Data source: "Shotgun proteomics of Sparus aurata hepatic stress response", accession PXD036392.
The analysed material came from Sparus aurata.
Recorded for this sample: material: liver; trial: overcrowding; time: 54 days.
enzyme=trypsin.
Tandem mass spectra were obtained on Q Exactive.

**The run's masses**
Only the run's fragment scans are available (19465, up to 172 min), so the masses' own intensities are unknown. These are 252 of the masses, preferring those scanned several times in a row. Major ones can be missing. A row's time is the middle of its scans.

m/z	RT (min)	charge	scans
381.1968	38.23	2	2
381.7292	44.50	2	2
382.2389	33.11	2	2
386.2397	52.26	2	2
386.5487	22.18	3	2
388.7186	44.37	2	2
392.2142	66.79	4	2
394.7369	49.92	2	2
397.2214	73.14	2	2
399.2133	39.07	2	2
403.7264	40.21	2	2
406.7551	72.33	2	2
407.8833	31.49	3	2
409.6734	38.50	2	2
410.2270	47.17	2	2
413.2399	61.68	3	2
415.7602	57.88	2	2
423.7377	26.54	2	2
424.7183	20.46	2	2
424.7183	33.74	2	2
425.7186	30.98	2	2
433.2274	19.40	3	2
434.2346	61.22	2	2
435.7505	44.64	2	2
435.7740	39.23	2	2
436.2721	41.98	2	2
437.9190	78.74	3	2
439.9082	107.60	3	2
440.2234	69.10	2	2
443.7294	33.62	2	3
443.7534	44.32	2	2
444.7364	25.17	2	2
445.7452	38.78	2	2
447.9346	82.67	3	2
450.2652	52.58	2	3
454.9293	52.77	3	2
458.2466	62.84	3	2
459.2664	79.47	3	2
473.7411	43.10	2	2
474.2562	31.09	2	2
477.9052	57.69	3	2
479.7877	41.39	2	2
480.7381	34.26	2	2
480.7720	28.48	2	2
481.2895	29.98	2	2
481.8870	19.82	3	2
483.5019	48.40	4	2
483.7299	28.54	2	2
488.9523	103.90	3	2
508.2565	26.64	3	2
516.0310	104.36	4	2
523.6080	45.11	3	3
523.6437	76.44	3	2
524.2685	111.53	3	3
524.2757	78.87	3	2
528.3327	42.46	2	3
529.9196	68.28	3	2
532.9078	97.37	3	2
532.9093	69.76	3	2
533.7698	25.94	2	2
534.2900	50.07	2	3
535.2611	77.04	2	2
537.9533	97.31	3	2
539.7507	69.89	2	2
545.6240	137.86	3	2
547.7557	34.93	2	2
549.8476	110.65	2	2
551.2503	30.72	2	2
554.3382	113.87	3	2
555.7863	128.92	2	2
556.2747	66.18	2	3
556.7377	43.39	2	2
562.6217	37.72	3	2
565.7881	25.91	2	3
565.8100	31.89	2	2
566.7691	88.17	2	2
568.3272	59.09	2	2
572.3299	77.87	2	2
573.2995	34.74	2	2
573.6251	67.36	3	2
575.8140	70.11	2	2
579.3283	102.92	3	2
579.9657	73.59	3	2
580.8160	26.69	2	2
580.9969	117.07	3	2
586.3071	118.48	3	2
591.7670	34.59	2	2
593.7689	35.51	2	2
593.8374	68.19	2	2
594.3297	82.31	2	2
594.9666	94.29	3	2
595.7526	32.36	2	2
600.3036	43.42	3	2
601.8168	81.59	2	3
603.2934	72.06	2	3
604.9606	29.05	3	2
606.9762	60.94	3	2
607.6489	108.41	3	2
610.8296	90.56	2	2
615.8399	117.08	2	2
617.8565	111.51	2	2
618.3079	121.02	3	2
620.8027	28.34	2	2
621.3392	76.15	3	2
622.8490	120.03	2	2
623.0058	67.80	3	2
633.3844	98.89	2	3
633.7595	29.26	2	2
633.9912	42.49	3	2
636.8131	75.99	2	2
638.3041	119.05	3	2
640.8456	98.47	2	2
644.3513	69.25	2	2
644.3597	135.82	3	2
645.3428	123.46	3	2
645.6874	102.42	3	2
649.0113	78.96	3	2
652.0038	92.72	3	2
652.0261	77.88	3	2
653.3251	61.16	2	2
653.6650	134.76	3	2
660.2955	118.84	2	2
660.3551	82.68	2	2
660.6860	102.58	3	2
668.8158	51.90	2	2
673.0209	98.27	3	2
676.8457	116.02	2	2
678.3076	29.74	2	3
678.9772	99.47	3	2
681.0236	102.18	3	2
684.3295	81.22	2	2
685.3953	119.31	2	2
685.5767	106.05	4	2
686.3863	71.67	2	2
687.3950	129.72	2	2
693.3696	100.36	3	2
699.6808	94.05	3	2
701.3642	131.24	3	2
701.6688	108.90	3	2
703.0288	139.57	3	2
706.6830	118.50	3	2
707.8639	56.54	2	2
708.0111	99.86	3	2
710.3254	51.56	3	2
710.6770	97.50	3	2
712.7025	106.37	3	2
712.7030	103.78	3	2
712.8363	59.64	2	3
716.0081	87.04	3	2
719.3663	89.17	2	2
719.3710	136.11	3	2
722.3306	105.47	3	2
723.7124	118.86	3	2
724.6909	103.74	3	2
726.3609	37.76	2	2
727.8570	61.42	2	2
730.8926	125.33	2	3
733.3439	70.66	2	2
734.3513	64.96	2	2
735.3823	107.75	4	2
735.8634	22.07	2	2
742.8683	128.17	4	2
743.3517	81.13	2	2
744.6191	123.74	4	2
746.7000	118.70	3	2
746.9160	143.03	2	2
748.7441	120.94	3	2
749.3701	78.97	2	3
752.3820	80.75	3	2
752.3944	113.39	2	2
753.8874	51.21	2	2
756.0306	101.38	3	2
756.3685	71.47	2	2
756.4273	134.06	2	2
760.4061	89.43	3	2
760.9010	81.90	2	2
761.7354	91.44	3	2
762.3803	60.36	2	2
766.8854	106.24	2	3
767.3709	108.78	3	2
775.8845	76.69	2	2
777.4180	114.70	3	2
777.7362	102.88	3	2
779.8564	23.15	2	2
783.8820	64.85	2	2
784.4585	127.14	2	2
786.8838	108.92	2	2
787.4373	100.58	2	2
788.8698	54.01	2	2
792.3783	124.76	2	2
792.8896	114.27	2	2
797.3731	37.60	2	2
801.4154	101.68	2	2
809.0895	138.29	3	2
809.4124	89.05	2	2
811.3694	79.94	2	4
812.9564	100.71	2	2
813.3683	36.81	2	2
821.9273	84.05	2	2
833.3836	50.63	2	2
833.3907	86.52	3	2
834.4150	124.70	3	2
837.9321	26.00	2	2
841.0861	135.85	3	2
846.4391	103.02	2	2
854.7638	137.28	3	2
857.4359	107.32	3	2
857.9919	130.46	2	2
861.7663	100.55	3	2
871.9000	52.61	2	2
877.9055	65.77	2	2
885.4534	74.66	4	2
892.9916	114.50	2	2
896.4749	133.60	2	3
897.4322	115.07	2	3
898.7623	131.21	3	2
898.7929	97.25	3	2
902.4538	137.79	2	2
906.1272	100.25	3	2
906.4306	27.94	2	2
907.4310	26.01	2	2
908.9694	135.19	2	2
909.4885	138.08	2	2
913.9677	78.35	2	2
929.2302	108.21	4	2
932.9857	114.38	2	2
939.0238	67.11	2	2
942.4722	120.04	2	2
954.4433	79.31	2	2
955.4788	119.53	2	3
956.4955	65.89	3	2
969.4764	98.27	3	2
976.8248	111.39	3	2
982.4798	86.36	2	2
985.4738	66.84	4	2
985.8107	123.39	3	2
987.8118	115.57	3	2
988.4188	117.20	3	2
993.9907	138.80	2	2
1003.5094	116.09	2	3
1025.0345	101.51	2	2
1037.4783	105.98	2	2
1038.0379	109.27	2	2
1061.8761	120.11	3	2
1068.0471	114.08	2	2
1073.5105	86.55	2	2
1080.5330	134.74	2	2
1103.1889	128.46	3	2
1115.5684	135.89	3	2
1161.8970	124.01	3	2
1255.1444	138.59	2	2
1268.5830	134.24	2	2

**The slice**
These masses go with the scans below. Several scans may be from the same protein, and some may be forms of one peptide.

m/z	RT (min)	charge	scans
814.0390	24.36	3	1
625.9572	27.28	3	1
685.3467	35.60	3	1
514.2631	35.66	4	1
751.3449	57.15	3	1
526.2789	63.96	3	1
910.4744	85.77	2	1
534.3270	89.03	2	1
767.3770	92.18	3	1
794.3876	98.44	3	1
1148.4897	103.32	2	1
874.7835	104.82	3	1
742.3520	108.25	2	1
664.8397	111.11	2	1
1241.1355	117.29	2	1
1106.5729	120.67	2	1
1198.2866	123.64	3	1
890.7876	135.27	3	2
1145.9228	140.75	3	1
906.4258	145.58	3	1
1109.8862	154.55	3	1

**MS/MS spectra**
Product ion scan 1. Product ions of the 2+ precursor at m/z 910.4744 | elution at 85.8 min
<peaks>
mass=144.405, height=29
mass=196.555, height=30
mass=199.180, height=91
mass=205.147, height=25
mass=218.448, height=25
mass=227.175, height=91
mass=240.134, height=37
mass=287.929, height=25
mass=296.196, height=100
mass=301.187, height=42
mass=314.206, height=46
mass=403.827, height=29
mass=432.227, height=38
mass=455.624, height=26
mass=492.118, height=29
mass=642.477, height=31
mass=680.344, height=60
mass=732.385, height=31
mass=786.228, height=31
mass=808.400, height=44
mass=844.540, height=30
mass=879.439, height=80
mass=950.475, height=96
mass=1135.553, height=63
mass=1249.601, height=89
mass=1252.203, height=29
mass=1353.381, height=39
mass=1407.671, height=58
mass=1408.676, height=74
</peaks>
Candidate: ILSVSANGQAAQFTMGPK [firm, 99%]
Source protein: Leukotriene A(4) hydrolase (LTA4H, A0A671UFN3)
Peak annotations: 296.20 [b(3)-18], 950.48 [y(9)], 227.18 [b(2)], 199.18 [a(2)], 1249.60 [y(12)], 879.44 [y(8)], 1408.68 [y(14) iso1], 1135.55 [y(11)], 680.34 [y(6)], 1407.67 [y(14)], 314.21 [b(3)], 808.40 [y(7)], 301.19 [y(3)], 432.23 [y(4)]

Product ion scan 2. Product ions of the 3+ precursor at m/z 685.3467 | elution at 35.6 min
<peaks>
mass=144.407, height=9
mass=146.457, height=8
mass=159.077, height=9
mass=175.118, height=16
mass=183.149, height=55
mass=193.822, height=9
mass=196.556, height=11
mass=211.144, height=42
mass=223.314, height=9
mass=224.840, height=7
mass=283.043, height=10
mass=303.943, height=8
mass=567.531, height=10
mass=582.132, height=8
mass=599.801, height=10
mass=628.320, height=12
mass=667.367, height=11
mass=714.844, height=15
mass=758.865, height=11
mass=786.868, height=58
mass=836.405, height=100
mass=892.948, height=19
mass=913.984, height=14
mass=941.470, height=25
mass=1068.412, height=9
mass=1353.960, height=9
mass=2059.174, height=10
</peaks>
Candidate: TAPLVGSTELSTDDRAHQR [good, 90%]
Source protein: SEC24 homolog D, COPII coat complex component (SEC24D, A0A671YUA6)
Peak annotations: 836.41 [y(15)(2+)], 786.87 [y(14)(2+)], 183.15 [int. PL-28], 211.14 [int. PL], 941.47 [y(17)(2+)], 892.95 [y(16)(2+)], 175.12 [y(1)], 714.84 [y(12)(2+)], 667.37 [y(5)], 599.80 [y(10)(2+)]

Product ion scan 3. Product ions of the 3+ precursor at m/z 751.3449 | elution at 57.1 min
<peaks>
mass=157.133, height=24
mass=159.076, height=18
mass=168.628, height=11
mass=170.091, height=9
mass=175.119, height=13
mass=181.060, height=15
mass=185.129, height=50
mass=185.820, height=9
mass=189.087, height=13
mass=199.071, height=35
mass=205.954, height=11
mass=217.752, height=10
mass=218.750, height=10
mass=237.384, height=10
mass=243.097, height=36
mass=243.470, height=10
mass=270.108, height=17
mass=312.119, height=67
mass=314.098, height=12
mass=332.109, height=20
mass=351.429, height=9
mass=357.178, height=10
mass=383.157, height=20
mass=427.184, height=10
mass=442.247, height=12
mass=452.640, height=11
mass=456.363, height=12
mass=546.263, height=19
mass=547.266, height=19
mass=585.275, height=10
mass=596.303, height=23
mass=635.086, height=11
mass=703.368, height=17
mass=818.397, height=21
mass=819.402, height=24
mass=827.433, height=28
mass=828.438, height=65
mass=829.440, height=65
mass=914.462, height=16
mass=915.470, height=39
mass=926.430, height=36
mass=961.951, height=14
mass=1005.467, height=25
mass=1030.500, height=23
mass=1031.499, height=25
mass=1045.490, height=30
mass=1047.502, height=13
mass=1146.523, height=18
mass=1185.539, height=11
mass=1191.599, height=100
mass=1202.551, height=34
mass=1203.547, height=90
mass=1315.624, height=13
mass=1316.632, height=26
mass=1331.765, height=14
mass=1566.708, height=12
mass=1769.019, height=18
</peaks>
Candidate: (ac)-AESASEDDTLPEEEREFKK [good, 90%]
Source protein: Uncharacterized protein (A0A671Z417)
Peak annotations: 1191.60 [y(9)], 312.12 [b(3)-18], 926.43 [y(15)(2+)], 243.10 [b(2)], 1005.47 [y(17)(2+)], 596.30 [y(9)(2+)], 818.40 [y(13)(2+)], 383.16 [b(4)-18], 332.11 [int. SED], 703.37 [y(11)(2+)], 961.95 [y(16)(2+)], 314.10 [int. SED-18]

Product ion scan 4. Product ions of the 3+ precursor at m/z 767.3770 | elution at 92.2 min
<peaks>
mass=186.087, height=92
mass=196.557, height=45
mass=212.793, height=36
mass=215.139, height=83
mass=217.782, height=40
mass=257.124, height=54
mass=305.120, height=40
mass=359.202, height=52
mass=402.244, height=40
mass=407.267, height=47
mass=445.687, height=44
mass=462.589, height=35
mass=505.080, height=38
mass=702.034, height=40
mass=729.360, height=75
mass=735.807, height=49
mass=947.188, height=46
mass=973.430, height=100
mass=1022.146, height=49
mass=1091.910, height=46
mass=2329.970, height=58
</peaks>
Candidate: GQAPPLVTTDFTVEDQGNASPR [tentative, 60%]; none of these [tentative, 40%]
Source protein: SEC24 homolog D, COPII coat complex component (SEC24D, A0A671YUA6), if the peptide is right
Peak annotations: 973.43 [y(9)], 186.09 [b(2)], 729.36 [y(7)], 257.12 [b(3)], 359.20 [y(3)]

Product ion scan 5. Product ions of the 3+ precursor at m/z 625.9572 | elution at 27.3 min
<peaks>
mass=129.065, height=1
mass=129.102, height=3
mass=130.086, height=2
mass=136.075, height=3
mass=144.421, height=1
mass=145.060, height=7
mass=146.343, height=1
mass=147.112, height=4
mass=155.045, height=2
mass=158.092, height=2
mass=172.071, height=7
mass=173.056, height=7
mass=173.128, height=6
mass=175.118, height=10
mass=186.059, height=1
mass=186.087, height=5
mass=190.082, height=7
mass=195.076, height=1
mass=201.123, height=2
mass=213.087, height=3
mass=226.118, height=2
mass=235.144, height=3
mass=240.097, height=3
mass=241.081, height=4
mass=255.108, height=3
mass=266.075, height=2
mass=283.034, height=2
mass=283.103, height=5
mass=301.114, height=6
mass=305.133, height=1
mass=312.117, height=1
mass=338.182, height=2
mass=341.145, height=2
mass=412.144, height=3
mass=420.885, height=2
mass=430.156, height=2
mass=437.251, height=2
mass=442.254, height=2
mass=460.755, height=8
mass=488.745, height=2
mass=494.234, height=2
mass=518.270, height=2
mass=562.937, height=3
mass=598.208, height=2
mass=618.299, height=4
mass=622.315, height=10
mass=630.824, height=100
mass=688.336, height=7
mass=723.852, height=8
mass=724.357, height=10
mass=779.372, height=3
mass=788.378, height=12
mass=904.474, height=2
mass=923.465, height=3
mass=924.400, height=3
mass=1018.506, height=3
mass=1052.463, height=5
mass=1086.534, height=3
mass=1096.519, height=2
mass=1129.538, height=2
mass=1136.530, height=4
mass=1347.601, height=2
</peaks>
Candidate: DGQEADPQDNNRVVYR [firm, 99%]
Source protein: Leukotriene A(4) hydrolase (LTA4H, A0A671UFN3)
Peak annotations: 630.82 [y(10)(2+)], 788.38 [y(13)(2+)], 724.36 [y(12)(2+) iso1], 175.12 [y(1)], 622.32 [y(10)-17(2+)], 460.76 [y(7)(2+)], 723.85 [y(12)(2+)], 145.06 [a(2)], 688.34 [y(11)(2+)], 173.06 [b(2)], 301.11 [b(3)], 283.10 [b(3)-18], 186.09 [int. GQ], 779.37 [y(13)-18(2+)], 1018.51 [y(8)-17], 136.08 [imm. Y], 412.14 [b(4)-18], 213.09 [int. DP], 430.16 [b(4)], 518.27 [y(8)(2+)], 158.09 [y(1)-17], 338.18 [y(2)], 437.25 [y(3)], 226.12 [int. PQ], 598.21 [b(6)-18], 341.15 [int. DPQ], 155.05 [b(2)-18]

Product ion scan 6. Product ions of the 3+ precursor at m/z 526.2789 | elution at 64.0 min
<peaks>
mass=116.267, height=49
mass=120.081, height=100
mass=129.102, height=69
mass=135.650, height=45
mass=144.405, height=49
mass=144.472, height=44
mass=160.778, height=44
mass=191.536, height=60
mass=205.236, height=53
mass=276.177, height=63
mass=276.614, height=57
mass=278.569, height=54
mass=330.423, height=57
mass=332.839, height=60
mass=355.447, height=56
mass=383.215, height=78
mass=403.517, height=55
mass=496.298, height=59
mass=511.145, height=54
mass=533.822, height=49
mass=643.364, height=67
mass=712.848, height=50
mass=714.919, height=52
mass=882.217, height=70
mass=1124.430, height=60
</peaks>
Candidate: YREEAVSVFLAHR [good, 90%]
Source protein: Leukotriene A(4) hydrolase (LTA4H, A0A671UFN3)
Peak annotations: 120.08 [imm. F], 383.22 [y(3)], 643.36 [y(5)], 496.30 [y(4)]

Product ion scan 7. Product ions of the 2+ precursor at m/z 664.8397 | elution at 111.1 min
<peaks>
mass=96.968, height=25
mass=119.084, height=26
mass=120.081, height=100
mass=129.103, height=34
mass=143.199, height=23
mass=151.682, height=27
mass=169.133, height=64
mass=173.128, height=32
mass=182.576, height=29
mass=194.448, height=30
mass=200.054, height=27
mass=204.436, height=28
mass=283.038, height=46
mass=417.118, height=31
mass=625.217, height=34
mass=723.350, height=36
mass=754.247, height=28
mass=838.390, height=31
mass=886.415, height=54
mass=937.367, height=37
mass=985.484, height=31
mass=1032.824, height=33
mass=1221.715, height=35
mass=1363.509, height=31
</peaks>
Candidate: VFPVYMNSLMK [good, 90%]
Source protein: SEC24 homolog D, COPII coat complex component (SEC24D, A0A671YUA6)
Peak annotations: 120.08 [imm. F], 886.42 [y(7)], 723.35 [y(6)], 129.10 [y(1)-18], 985.48 [y(8)]

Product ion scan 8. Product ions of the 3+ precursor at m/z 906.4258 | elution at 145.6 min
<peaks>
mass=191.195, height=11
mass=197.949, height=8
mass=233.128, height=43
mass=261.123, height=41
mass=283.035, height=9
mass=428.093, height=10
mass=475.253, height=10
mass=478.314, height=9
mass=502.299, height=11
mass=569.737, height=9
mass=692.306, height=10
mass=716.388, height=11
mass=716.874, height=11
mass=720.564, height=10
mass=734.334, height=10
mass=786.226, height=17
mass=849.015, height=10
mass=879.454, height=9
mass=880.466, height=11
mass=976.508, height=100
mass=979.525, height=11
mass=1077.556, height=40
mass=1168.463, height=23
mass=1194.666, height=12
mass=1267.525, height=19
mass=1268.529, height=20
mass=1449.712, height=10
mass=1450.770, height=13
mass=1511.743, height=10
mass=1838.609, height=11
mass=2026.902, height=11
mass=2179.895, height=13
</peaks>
Candidate: DMWTKFDEDVPYLTPYVDEVVR [good, 90%]
Source protein: Cytochrome b-c1 complex subunit 7 (UQCRB, A0A0F6MX25)
Peak annotations: 976.51 [y(8)], 233.13 [int. PY-28], 261.12 [int. PY], 1077.56 [y(9)], 1168.46 [b(9)], 1268.53 [b(10) iso1], 1267.53 [b(10)], 1450.77 [y(12)], 502.30 [y(4)], 716.87 [y(12)-18(2+)], 716.39 [y(6)], 475.25 [int. PYLT], 879.45 [y(7)]

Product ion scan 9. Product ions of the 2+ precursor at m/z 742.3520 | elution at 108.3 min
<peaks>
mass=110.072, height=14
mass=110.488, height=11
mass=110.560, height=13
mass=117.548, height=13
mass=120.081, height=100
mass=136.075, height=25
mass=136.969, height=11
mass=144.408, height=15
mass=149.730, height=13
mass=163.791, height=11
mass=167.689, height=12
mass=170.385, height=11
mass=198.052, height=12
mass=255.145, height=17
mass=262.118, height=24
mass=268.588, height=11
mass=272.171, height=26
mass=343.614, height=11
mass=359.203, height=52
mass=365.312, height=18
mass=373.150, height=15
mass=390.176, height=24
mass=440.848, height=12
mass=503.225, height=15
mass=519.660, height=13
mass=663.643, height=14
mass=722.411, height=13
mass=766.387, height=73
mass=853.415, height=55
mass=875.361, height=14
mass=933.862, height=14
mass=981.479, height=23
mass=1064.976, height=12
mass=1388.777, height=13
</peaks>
Candidate: (ac)-AFNQQSPFYSPR [good, 90%]
Source protein: Galectin (LOC115574269, A0A671VTX0)
Peak annotations: 120.08 [imm. F], 766.39 [y(6)], 853.42 [y(7)], 359.20 [y(3)], 272.17 [y(2)], 136.08 [imm. Y], 262.12 [int. FN], 390.18 [int. FNQ], 981.48 [y(8)], 255.15 [y(2)-17], 503.23 [b(4)]

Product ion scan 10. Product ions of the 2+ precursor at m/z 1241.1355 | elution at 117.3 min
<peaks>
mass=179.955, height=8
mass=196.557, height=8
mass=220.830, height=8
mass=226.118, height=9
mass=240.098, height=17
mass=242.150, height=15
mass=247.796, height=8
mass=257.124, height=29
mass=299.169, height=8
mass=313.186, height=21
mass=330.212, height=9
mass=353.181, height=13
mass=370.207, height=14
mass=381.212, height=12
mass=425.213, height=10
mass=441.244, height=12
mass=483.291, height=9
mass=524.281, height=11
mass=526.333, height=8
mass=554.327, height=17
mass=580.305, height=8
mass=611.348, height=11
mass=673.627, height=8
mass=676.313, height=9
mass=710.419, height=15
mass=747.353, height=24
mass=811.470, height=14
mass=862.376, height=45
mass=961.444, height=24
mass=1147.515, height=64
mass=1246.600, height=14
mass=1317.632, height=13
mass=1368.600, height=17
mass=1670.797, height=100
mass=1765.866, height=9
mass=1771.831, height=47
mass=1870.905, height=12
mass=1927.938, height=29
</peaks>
Candidate: ALQQLGVTPQQAVWVDAEEDGVK [firm, 99%]
Source protein: Epoxide hydrolase 2, cytoplasmic (LOC115577027, A0A671Z0Y3)
Peak annotations: 1670.80 [y(15)], 1147.52 [y(10)], 1771.83 [y(16)], 862.38 [y(8)], 1927.94 [y(18)], 257.12 [int. QQ], 961.44 [y(9)], 747.35 [y(7)], 313.19 [b(3)], 554.33 [b(5)], 242.15 [int. LQ], 710.42 [b(7)], 1246.60 [y(11)], 370.21 [int. LQQ], 811.47 [b(8)], 1317.63 [y(12)], 1870.91 [y(17)], 441.24 [b(4)], 611.35 [b(6)], 524.28 [int. PQQAV], 425.21 [int. PQQA], 483.29 [int. LQQL], 676.31 [y(6)], 226.12 [int. PQ], 299.17 [int. QLG], 526.33 [a(5)]

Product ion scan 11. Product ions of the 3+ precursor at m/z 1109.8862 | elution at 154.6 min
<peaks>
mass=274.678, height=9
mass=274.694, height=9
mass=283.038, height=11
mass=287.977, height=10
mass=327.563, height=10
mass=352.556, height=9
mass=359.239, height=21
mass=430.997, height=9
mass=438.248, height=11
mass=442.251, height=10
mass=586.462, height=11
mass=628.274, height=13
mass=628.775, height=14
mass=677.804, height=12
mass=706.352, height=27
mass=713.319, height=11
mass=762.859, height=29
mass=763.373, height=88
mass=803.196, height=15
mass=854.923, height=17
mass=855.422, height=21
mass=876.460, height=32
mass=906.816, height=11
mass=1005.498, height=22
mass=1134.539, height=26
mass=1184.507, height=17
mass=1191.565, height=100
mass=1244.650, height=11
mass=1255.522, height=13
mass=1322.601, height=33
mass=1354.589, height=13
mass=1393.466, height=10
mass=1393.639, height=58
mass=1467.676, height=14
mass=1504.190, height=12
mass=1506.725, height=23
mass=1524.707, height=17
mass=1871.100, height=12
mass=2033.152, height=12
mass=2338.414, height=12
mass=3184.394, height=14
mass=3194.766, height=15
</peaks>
Candidate: ETAADMGSHQGVAVLGIALIAMGEEIGSEMALR [firm, 99%]
Source protein: 26S proteasome non-ATPase regulatory subunit 2 (PSMD2, A0A671XJV0)
Peak annotations: 1191.57 [y(11)], 763.37 [y(7)], 1393.64 [y(13)], 1322.60 [y(12)], 876.46 [y(8)], 762.86 [b(16)(2+)], 706.35 [y(6)], 1134.54 [y(10)], 1506.73 [y(14)], 1005.50 [y(9)], 359.24 [y(3)], 855.42 [b(18)(2+) iso1], 1184.51 [b(12)], 854.92 [b(18)(2+)], 1524.71 [b(16)], 1467.68 [b(15)], 628.78 [b(13)(2+) iso1], 628.27 [b(13)(2+)], 1354.59 [b(14)], 1255.52 [b(13)], 677.80 [b(14)(2+)]

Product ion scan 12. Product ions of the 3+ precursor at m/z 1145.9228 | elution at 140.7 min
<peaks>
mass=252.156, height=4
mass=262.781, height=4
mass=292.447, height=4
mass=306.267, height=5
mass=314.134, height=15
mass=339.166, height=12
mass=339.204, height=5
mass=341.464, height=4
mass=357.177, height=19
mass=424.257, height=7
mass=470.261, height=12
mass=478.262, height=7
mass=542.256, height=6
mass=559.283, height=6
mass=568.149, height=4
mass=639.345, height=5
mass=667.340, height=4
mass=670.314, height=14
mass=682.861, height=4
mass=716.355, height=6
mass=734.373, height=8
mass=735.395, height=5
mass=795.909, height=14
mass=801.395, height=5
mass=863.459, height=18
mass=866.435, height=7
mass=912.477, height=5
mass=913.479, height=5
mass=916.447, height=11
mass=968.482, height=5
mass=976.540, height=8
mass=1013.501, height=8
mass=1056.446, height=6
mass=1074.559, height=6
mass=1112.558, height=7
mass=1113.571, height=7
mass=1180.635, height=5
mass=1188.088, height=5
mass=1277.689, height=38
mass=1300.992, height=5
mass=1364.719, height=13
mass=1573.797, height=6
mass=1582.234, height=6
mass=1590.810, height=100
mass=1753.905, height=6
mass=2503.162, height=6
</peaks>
Candidate: ELNIYTPVPSSAQAQFVPESPGFIQSGITTTR [good, 90%]
Source protein: MICOS complex subunit (apool, A0A671YGB1)
Peak annotations: 1590.81 [y(15)], 1277.69 [y(12)], 357.18 [b(3)], 863.46 [y(8)], 314.13 [int. PES], 795.91 [y(15)(2+)], 1364.72 [y(13)], 470.26 [b(4)], 339.17 [b(3)-18], 734.37 [b(6)], 976.54 [y(9)], 478.26 [y(4)], 1573.80 [y(15)-17], 542.26 [int. PSSAQA], 716.36 [b(6)-18], 913.48 [b(8)-18 iso1], 735.40 [y(7)], 1180.64 [y(11)], 639.35 [y(12)(2+)], 912.48 [b(8)-18], 682.86 [y(13)(2+)]

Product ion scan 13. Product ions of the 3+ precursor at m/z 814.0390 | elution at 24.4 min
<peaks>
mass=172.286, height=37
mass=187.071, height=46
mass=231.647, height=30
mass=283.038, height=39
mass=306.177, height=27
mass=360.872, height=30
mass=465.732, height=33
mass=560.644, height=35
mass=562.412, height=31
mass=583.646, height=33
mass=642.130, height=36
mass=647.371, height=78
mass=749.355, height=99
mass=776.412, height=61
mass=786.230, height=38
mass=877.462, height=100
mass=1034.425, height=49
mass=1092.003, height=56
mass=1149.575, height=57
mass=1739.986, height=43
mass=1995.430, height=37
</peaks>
Candidate: AGEGSESADKETEGSQTEGAVSSVK [tentative, 60%]; none of these [tentative, 40%]
Source protein: Ribosomal RNA processing protein 1 homolog B-like (LOC115588430, A0A671XTA2), if the peptide is right
Peak annotations: 877.46 [y(9)], 647.37 [y(7)], 776.41 [y(8)], 1149.58 [y(12)], 1092.00 [y(22)(2+)]

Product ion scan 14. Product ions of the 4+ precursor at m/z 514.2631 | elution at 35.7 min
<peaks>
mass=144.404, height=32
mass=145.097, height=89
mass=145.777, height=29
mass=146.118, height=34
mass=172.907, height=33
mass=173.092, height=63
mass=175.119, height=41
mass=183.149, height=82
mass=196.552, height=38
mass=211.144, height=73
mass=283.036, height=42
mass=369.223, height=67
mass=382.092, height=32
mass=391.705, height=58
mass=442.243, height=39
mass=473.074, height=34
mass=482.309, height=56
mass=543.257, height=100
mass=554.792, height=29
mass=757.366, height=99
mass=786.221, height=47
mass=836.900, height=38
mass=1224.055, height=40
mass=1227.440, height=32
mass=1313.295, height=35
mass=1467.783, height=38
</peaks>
Candidate: TAPLVGSTELSTDDRAHQR [tentative, 60%]; none of these [tentative, 40%]
Source protein: SEC24 homolog D, COPII coat complex component (SEC24D, A0A671YUA6), if the peptide is right
Peak annotations: 543.26 [y(9)(2+)], 145.10 [a(2)], 173.09 [b(2)], 391.71 [y(6)(2+)], 175.12 [y(1)]

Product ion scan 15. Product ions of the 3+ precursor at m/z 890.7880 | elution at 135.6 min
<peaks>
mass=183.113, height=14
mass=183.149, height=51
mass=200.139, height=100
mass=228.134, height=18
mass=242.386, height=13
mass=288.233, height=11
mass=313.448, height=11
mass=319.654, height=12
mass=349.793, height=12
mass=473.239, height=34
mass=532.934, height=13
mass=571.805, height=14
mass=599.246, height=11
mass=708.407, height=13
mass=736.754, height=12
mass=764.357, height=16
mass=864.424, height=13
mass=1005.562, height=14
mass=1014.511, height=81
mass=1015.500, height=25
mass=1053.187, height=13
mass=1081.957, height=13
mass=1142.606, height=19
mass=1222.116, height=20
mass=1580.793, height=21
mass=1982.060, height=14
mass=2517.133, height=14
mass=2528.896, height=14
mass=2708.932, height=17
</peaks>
Candidate: NIPIFDYQVYFQKPGAAEAELEK [tentative, 60%]; none of these [tentative, 40%]
Source protein: Epoxide hydrolase 2, cytoplasmic (LOC115577027, A0A671Z0Y3), if the peptide is right
Peak annotations: 200.14 [a(2)], 1014.51 [y(10)], 473.24 [int. PIFD], 1580.79 [y(14)], 1222.12 [y(21)(2+)], 1142.61 [y(11)], 228.13 [b(2)], 764.36 [int. PIFDYQ], 571.81 [y(11)(2+)]

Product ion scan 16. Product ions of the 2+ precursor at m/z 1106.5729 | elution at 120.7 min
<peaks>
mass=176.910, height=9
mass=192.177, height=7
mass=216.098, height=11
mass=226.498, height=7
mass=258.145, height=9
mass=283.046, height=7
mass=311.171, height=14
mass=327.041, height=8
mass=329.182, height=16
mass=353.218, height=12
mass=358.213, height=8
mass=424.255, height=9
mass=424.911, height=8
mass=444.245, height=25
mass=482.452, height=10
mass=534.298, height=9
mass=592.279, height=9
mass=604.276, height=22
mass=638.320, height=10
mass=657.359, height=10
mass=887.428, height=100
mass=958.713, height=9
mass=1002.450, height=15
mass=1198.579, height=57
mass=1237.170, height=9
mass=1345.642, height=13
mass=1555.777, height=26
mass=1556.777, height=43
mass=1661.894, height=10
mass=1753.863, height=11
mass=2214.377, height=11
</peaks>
Candidate: AVASLNTPLFPVDPSVC(cam)PAEK [good, 90%]
Source protein: a variant or close relative of Epoxide hydrolase 2, cytoplasmic (LOC115577027, A0A671Z0Y3)
Peak annotations: 887.43 [y(8)], 1198.58 [y(11)], 1556.78 [y(14) iso1], 1555.78 [y(14)], 444.25 [y(4)], 604.28 [y(5)], 329.18 [b(4)], 1002.45 [y(9)], 311.17 [b(4)-18], 1345.64 [y(12)], 216.10 [int. NT], 657.36 [b(7)], 258.15 [y(2)-18], 424.26 [b(5)-18], 358.21 [int. PLF]

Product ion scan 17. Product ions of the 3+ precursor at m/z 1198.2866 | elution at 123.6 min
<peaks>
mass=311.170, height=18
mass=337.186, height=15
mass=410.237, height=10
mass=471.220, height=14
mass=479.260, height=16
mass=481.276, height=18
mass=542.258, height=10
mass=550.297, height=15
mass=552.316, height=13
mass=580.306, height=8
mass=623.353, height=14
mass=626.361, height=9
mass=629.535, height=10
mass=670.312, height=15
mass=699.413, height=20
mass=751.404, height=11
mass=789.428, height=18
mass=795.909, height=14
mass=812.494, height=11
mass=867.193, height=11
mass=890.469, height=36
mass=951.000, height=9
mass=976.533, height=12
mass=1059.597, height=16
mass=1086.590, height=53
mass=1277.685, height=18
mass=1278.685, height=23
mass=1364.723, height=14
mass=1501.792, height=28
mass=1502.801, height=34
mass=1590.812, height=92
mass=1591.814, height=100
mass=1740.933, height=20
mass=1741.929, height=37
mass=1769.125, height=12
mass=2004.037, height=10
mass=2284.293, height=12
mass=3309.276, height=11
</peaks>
Candidate: RELNIYTPVPSSAQAQFVPESPGFIQSGITTTR isolated at M+1 [good, 90%]
Source protein: MICOS complex subunit (apool, A0A671YGB1)
Peak annotations: 1591.81 [y(15) iso1], 1590.81 [y(15)], 1086.59 [b(9)], 890.47 [b(7)], 1278.69 [y(12) iso1], 789.43 [b(6)], 1277.69 [y(12)], 471.22 [int. PSSAQ], 795.91 [y(15)(2+)], 1364.72 [y(13)], 976.53 [y(9)], 542.26 [int. PSSAQA], 626.36 [b(5)]

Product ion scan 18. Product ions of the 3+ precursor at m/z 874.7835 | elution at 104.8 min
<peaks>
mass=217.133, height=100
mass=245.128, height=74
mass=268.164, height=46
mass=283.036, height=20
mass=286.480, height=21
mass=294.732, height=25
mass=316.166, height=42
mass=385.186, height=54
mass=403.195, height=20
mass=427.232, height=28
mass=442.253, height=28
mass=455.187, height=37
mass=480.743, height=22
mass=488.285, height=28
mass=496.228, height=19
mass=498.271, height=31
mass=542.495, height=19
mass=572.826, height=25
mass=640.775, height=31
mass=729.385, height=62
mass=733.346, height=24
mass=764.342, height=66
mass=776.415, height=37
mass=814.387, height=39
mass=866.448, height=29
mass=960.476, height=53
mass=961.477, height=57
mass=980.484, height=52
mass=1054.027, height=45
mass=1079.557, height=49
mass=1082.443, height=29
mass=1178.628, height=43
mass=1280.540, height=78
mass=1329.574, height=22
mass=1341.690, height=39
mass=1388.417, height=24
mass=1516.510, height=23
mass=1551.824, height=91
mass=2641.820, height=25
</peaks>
Candidate: PFASLPNNETPLYVVNHGETGPIR [good, 90%]
Source protein: SEC24 homolog D, COPII coat complex component (SEC24D, A0A671YUA6)
Peak annotations: 217.13 [a(2)], 1551.82 [y(14)], 245.13 [b(2)], 729.39 [y(7)], 385.19 [b(4)-18], 980.48 [y(9)], 1079.56 [y(10)], 268.16 [int. GPI], 1054.03 [y(19)(2+)], 1178.63 [y(11)], 316.17 [b(3)], 1341.69 [y(12)], 455.19 [int. PNNE], 776.42 [y(14)(2+)], 498.27 [b(5)-18], 866.45 [y(8)], 403.20 [b(4)]

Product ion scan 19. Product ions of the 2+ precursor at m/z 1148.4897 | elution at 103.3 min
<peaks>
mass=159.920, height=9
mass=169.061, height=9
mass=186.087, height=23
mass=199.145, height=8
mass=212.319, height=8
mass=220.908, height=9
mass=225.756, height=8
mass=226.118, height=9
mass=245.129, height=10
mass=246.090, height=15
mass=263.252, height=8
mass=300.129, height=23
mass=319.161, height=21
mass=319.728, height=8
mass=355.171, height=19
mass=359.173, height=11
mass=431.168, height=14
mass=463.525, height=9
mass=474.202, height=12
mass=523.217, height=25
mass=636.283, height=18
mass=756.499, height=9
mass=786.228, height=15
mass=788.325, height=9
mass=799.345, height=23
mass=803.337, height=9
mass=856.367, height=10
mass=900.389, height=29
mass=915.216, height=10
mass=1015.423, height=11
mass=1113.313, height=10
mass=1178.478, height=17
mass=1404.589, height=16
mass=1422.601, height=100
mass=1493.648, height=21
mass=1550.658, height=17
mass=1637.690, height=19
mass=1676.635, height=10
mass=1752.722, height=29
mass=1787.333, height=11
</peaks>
Candidate: GQNMLDSGAPFYDTYETSDGK [firm, 99%]
Source protein: Alpha-methylacyl-CoA racemase (AMACR, A0A671V512)
Peak annotations: 1422.60 [y(12)], 1752.72 [y(16)], 900.39 [y(8)], 523.22 [int. PFYD], 186.09 [b(2)], 799.35 [y(7)], 300.13 [b(3)], 1493.65 [y(13)], 319.16 [y(3)], 1637.69 [y(15)], 636.28 [y(6)], 1178.48 [y(10)], 1550.66 [y(14)], 1404.59 [y(12)-18], 246.09 [int. NM], 431.17 [b(4)], 474.20 [int. NMLD], 359.17 [int. NML], 1015.42 [y(9)], 856.37 [b(9)-18], 245.13 [int. ML], 169.06 [b(2)-17], 803.34 [b(8)], 226.12 [int. GAP]

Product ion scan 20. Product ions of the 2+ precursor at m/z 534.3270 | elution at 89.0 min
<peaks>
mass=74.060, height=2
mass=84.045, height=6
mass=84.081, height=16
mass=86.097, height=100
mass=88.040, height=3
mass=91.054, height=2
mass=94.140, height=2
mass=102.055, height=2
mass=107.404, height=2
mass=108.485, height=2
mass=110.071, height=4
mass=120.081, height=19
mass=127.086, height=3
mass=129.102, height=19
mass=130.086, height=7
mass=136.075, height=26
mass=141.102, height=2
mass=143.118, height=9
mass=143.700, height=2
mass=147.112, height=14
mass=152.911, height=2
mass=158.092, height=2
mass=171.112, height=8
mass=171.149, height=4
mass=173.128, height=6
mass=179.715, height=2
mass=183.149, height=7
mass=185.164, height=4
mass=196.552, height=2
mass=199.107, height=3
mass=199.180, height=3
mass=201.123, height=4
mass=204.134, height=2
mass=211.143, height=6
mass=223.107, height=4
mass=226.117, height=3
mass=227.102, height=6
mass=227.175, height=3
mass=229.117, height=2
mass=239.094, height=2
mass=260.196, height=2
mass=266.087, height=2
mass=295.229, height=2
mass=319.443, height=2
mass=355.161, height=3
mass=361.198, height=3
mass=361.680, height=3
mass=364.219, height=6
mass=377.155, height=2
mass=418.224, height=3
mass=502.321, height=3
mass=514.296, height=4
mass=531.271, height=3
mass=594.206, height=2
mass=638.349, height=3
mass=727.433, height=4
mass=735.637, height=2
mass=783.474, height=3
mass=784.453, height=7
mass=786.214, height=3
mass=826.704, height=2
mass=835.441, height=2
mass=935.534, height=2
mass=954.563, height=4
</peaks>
Candidate: LGLGPQELLK [firm, 99%]
Source protein: Alpha-methylacyl-CoA racemase (AMACR, A0A671V512)
Peak annotations: 86.10 [imm. L/I], 129.10 [y(1)-18], 84.08 [imm. K-17], 147.11 [y(1)], 143.12 [a(2)], 171.11 [b(2)], 784.45 [y(7)], 130.09 [y(1)-17], 84.05 [imm. E-18], 364.22 [y(6)(2+)], 727.43 [y(6)], 954.56 [y(9)], 355.16 [int. PQE], 227.18 [int. LL], 502.32 [y(4)], 226.12 [int. PQ], 199.18 [int. LL-28], 260.20 [y(2)], 102.06 [imm. E]

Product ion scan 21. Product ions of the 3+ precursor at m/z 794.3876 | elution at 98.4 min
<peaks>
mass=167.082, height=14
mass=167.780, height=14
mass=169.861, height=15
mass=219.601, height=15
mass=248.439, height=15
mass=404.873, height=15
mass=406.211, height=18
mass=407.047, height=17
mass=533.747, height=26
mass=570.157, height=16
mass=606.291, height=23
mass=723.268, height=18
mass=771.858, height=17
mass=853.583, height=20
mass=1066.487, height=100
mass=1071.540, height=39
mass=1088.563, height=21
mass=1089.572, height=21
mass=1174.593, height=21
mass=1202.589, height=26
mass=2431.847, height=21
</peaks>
Candidate: AERGEVTLSQMIP(ox)AFEAEC(cam)VK [good, 90%]
Source protein: Epoxide hydrolase 2, cytoplasmic (LOC115577027, A0A671Z0Y3)
Peak annotations: 1066.49 [y(9)], 1071.54 [b(10)], 1202.59 [b(11)], 533.75 [y(9)(2+)], 606.29 [y(5)], 1174.59 [a(11)], 406.21 [y(3)]

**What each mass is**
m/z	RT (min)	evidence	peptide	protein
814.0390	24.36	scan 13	AGEGSESADKETEGSQTEGAVSSVK (uncertain)	Ribosomal RNA processing protein 1 homolog B-like (A0A671XTA2), if the peptide is right
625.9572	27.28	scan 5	DGQEADPQDNNRVVYR	LTA4H
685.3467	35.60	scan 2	TAPLVGSTELSTDDRAHQR	SEC24D
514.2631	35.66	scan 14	TAPLVGSTELSTDDRAHQR (uncertain)	SEC24D, if the peptide is right
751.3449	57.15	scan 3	(ac)-AESASEDDTLPEEEREFKK	Uncharacterized protein (A0A671Z417)
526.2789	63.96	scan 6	YREEAVSVFLAHR	LTA4H
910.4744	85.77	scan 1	ILSVSANGQAAQFTMGPK	LTA4H
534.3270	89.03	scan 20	LGLGPQELLK	AMACR
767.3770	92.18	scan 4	GQAPPLVTTDFTVEDQGNASPR (uncertain)	SEC24D, if the peptide is right
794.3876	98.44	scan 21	AERGEVTLSQMIP(ox)AFEAEC(cam)VK	Epoxide hydrolase 2, cytoplasmic (A0A671Z0Y3)
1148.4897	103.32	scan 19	GQNMLDSGAPFYDTYETSDGK	AMACR
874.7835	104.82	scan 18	PFASLPNNETPLYVVNHGETGPIR	SEC24D
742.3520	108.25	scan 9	(ac)-AFNQQSPFYSPR	Galectin (A0A671VTX0)
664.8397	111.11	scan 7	VFPVYMNSLMK	SEC24D
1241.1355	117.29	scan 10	ALQQLGVTPQQAVWVDAEEDGVK	Epoxide hydrolase 2, cytoplasmic (A0A671Z0Y3)
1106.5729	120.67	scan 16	AVASLNTPLFPVDPSVC(cam)PAEK	a variant or close relative of Epoxide hydrolase 2, cytoplasmic (A0A671Z0Y3)
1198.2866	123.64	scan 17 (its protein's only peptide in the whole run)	RELNIYTPVPSSAQAQFVPESPGFIQSGITTTR isolated at M+1	apool (rests on one peptide)
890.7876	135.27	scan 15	NIPIFDYQVYFQKPGAAEAELEK (uncertain)	Epoxide hydrolase 2, cytoplasmic (A0A671Z0Y3), if the peptide is right
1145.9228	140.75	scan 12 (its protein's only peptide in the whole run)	ELNIYTPVPSSAQAQFVPESPGFIQSGITTTR	apool (rests on one peptide)
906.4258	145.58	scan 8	DMWTKFDEDVPYLTPYVDEVVR	UQCRB
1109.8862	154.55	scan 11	ETAADMGSHQGVAVLGIALIAMGEEIGSEMALR	PSMD2

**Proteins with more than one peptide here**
- Scans 1, 5 and 6: 3 peptides of Leukotriene A(4) hydrolase (LTA4H, A0A671UFN3). These scans cover residues 59-76, 173-188 and 578-590 of its 615 residues.
- Scans 2, 7 and 18: 3 peptides of SEC24 homolog D, COPII coat complex component (SEC24D, A0A671YUA6). These scans cover residues 438-461 and 940-969 of its 1131 residues. Scans 4 and 14 may belong here too.
- Scans 10, 16 and 21: 3 peptides of Epoxide hydrolase 2, cytoplasmic (LOC115577027, A0A671Z0Y3) or of its close relatives. Scan 15 may belong here too.
- Scans 12 and 17: 2 peptides of MICOS complex subunit (apool, A0A671YGB1). These scans cover residues 36-68 of its 583 residues.
- Scans 19 and 20: 2 peptides of Alpha-methylacyl-CoA racemase (AMACR, A0A671V512). These scans cover residues 88-97 and 209-229 of its 382 residues.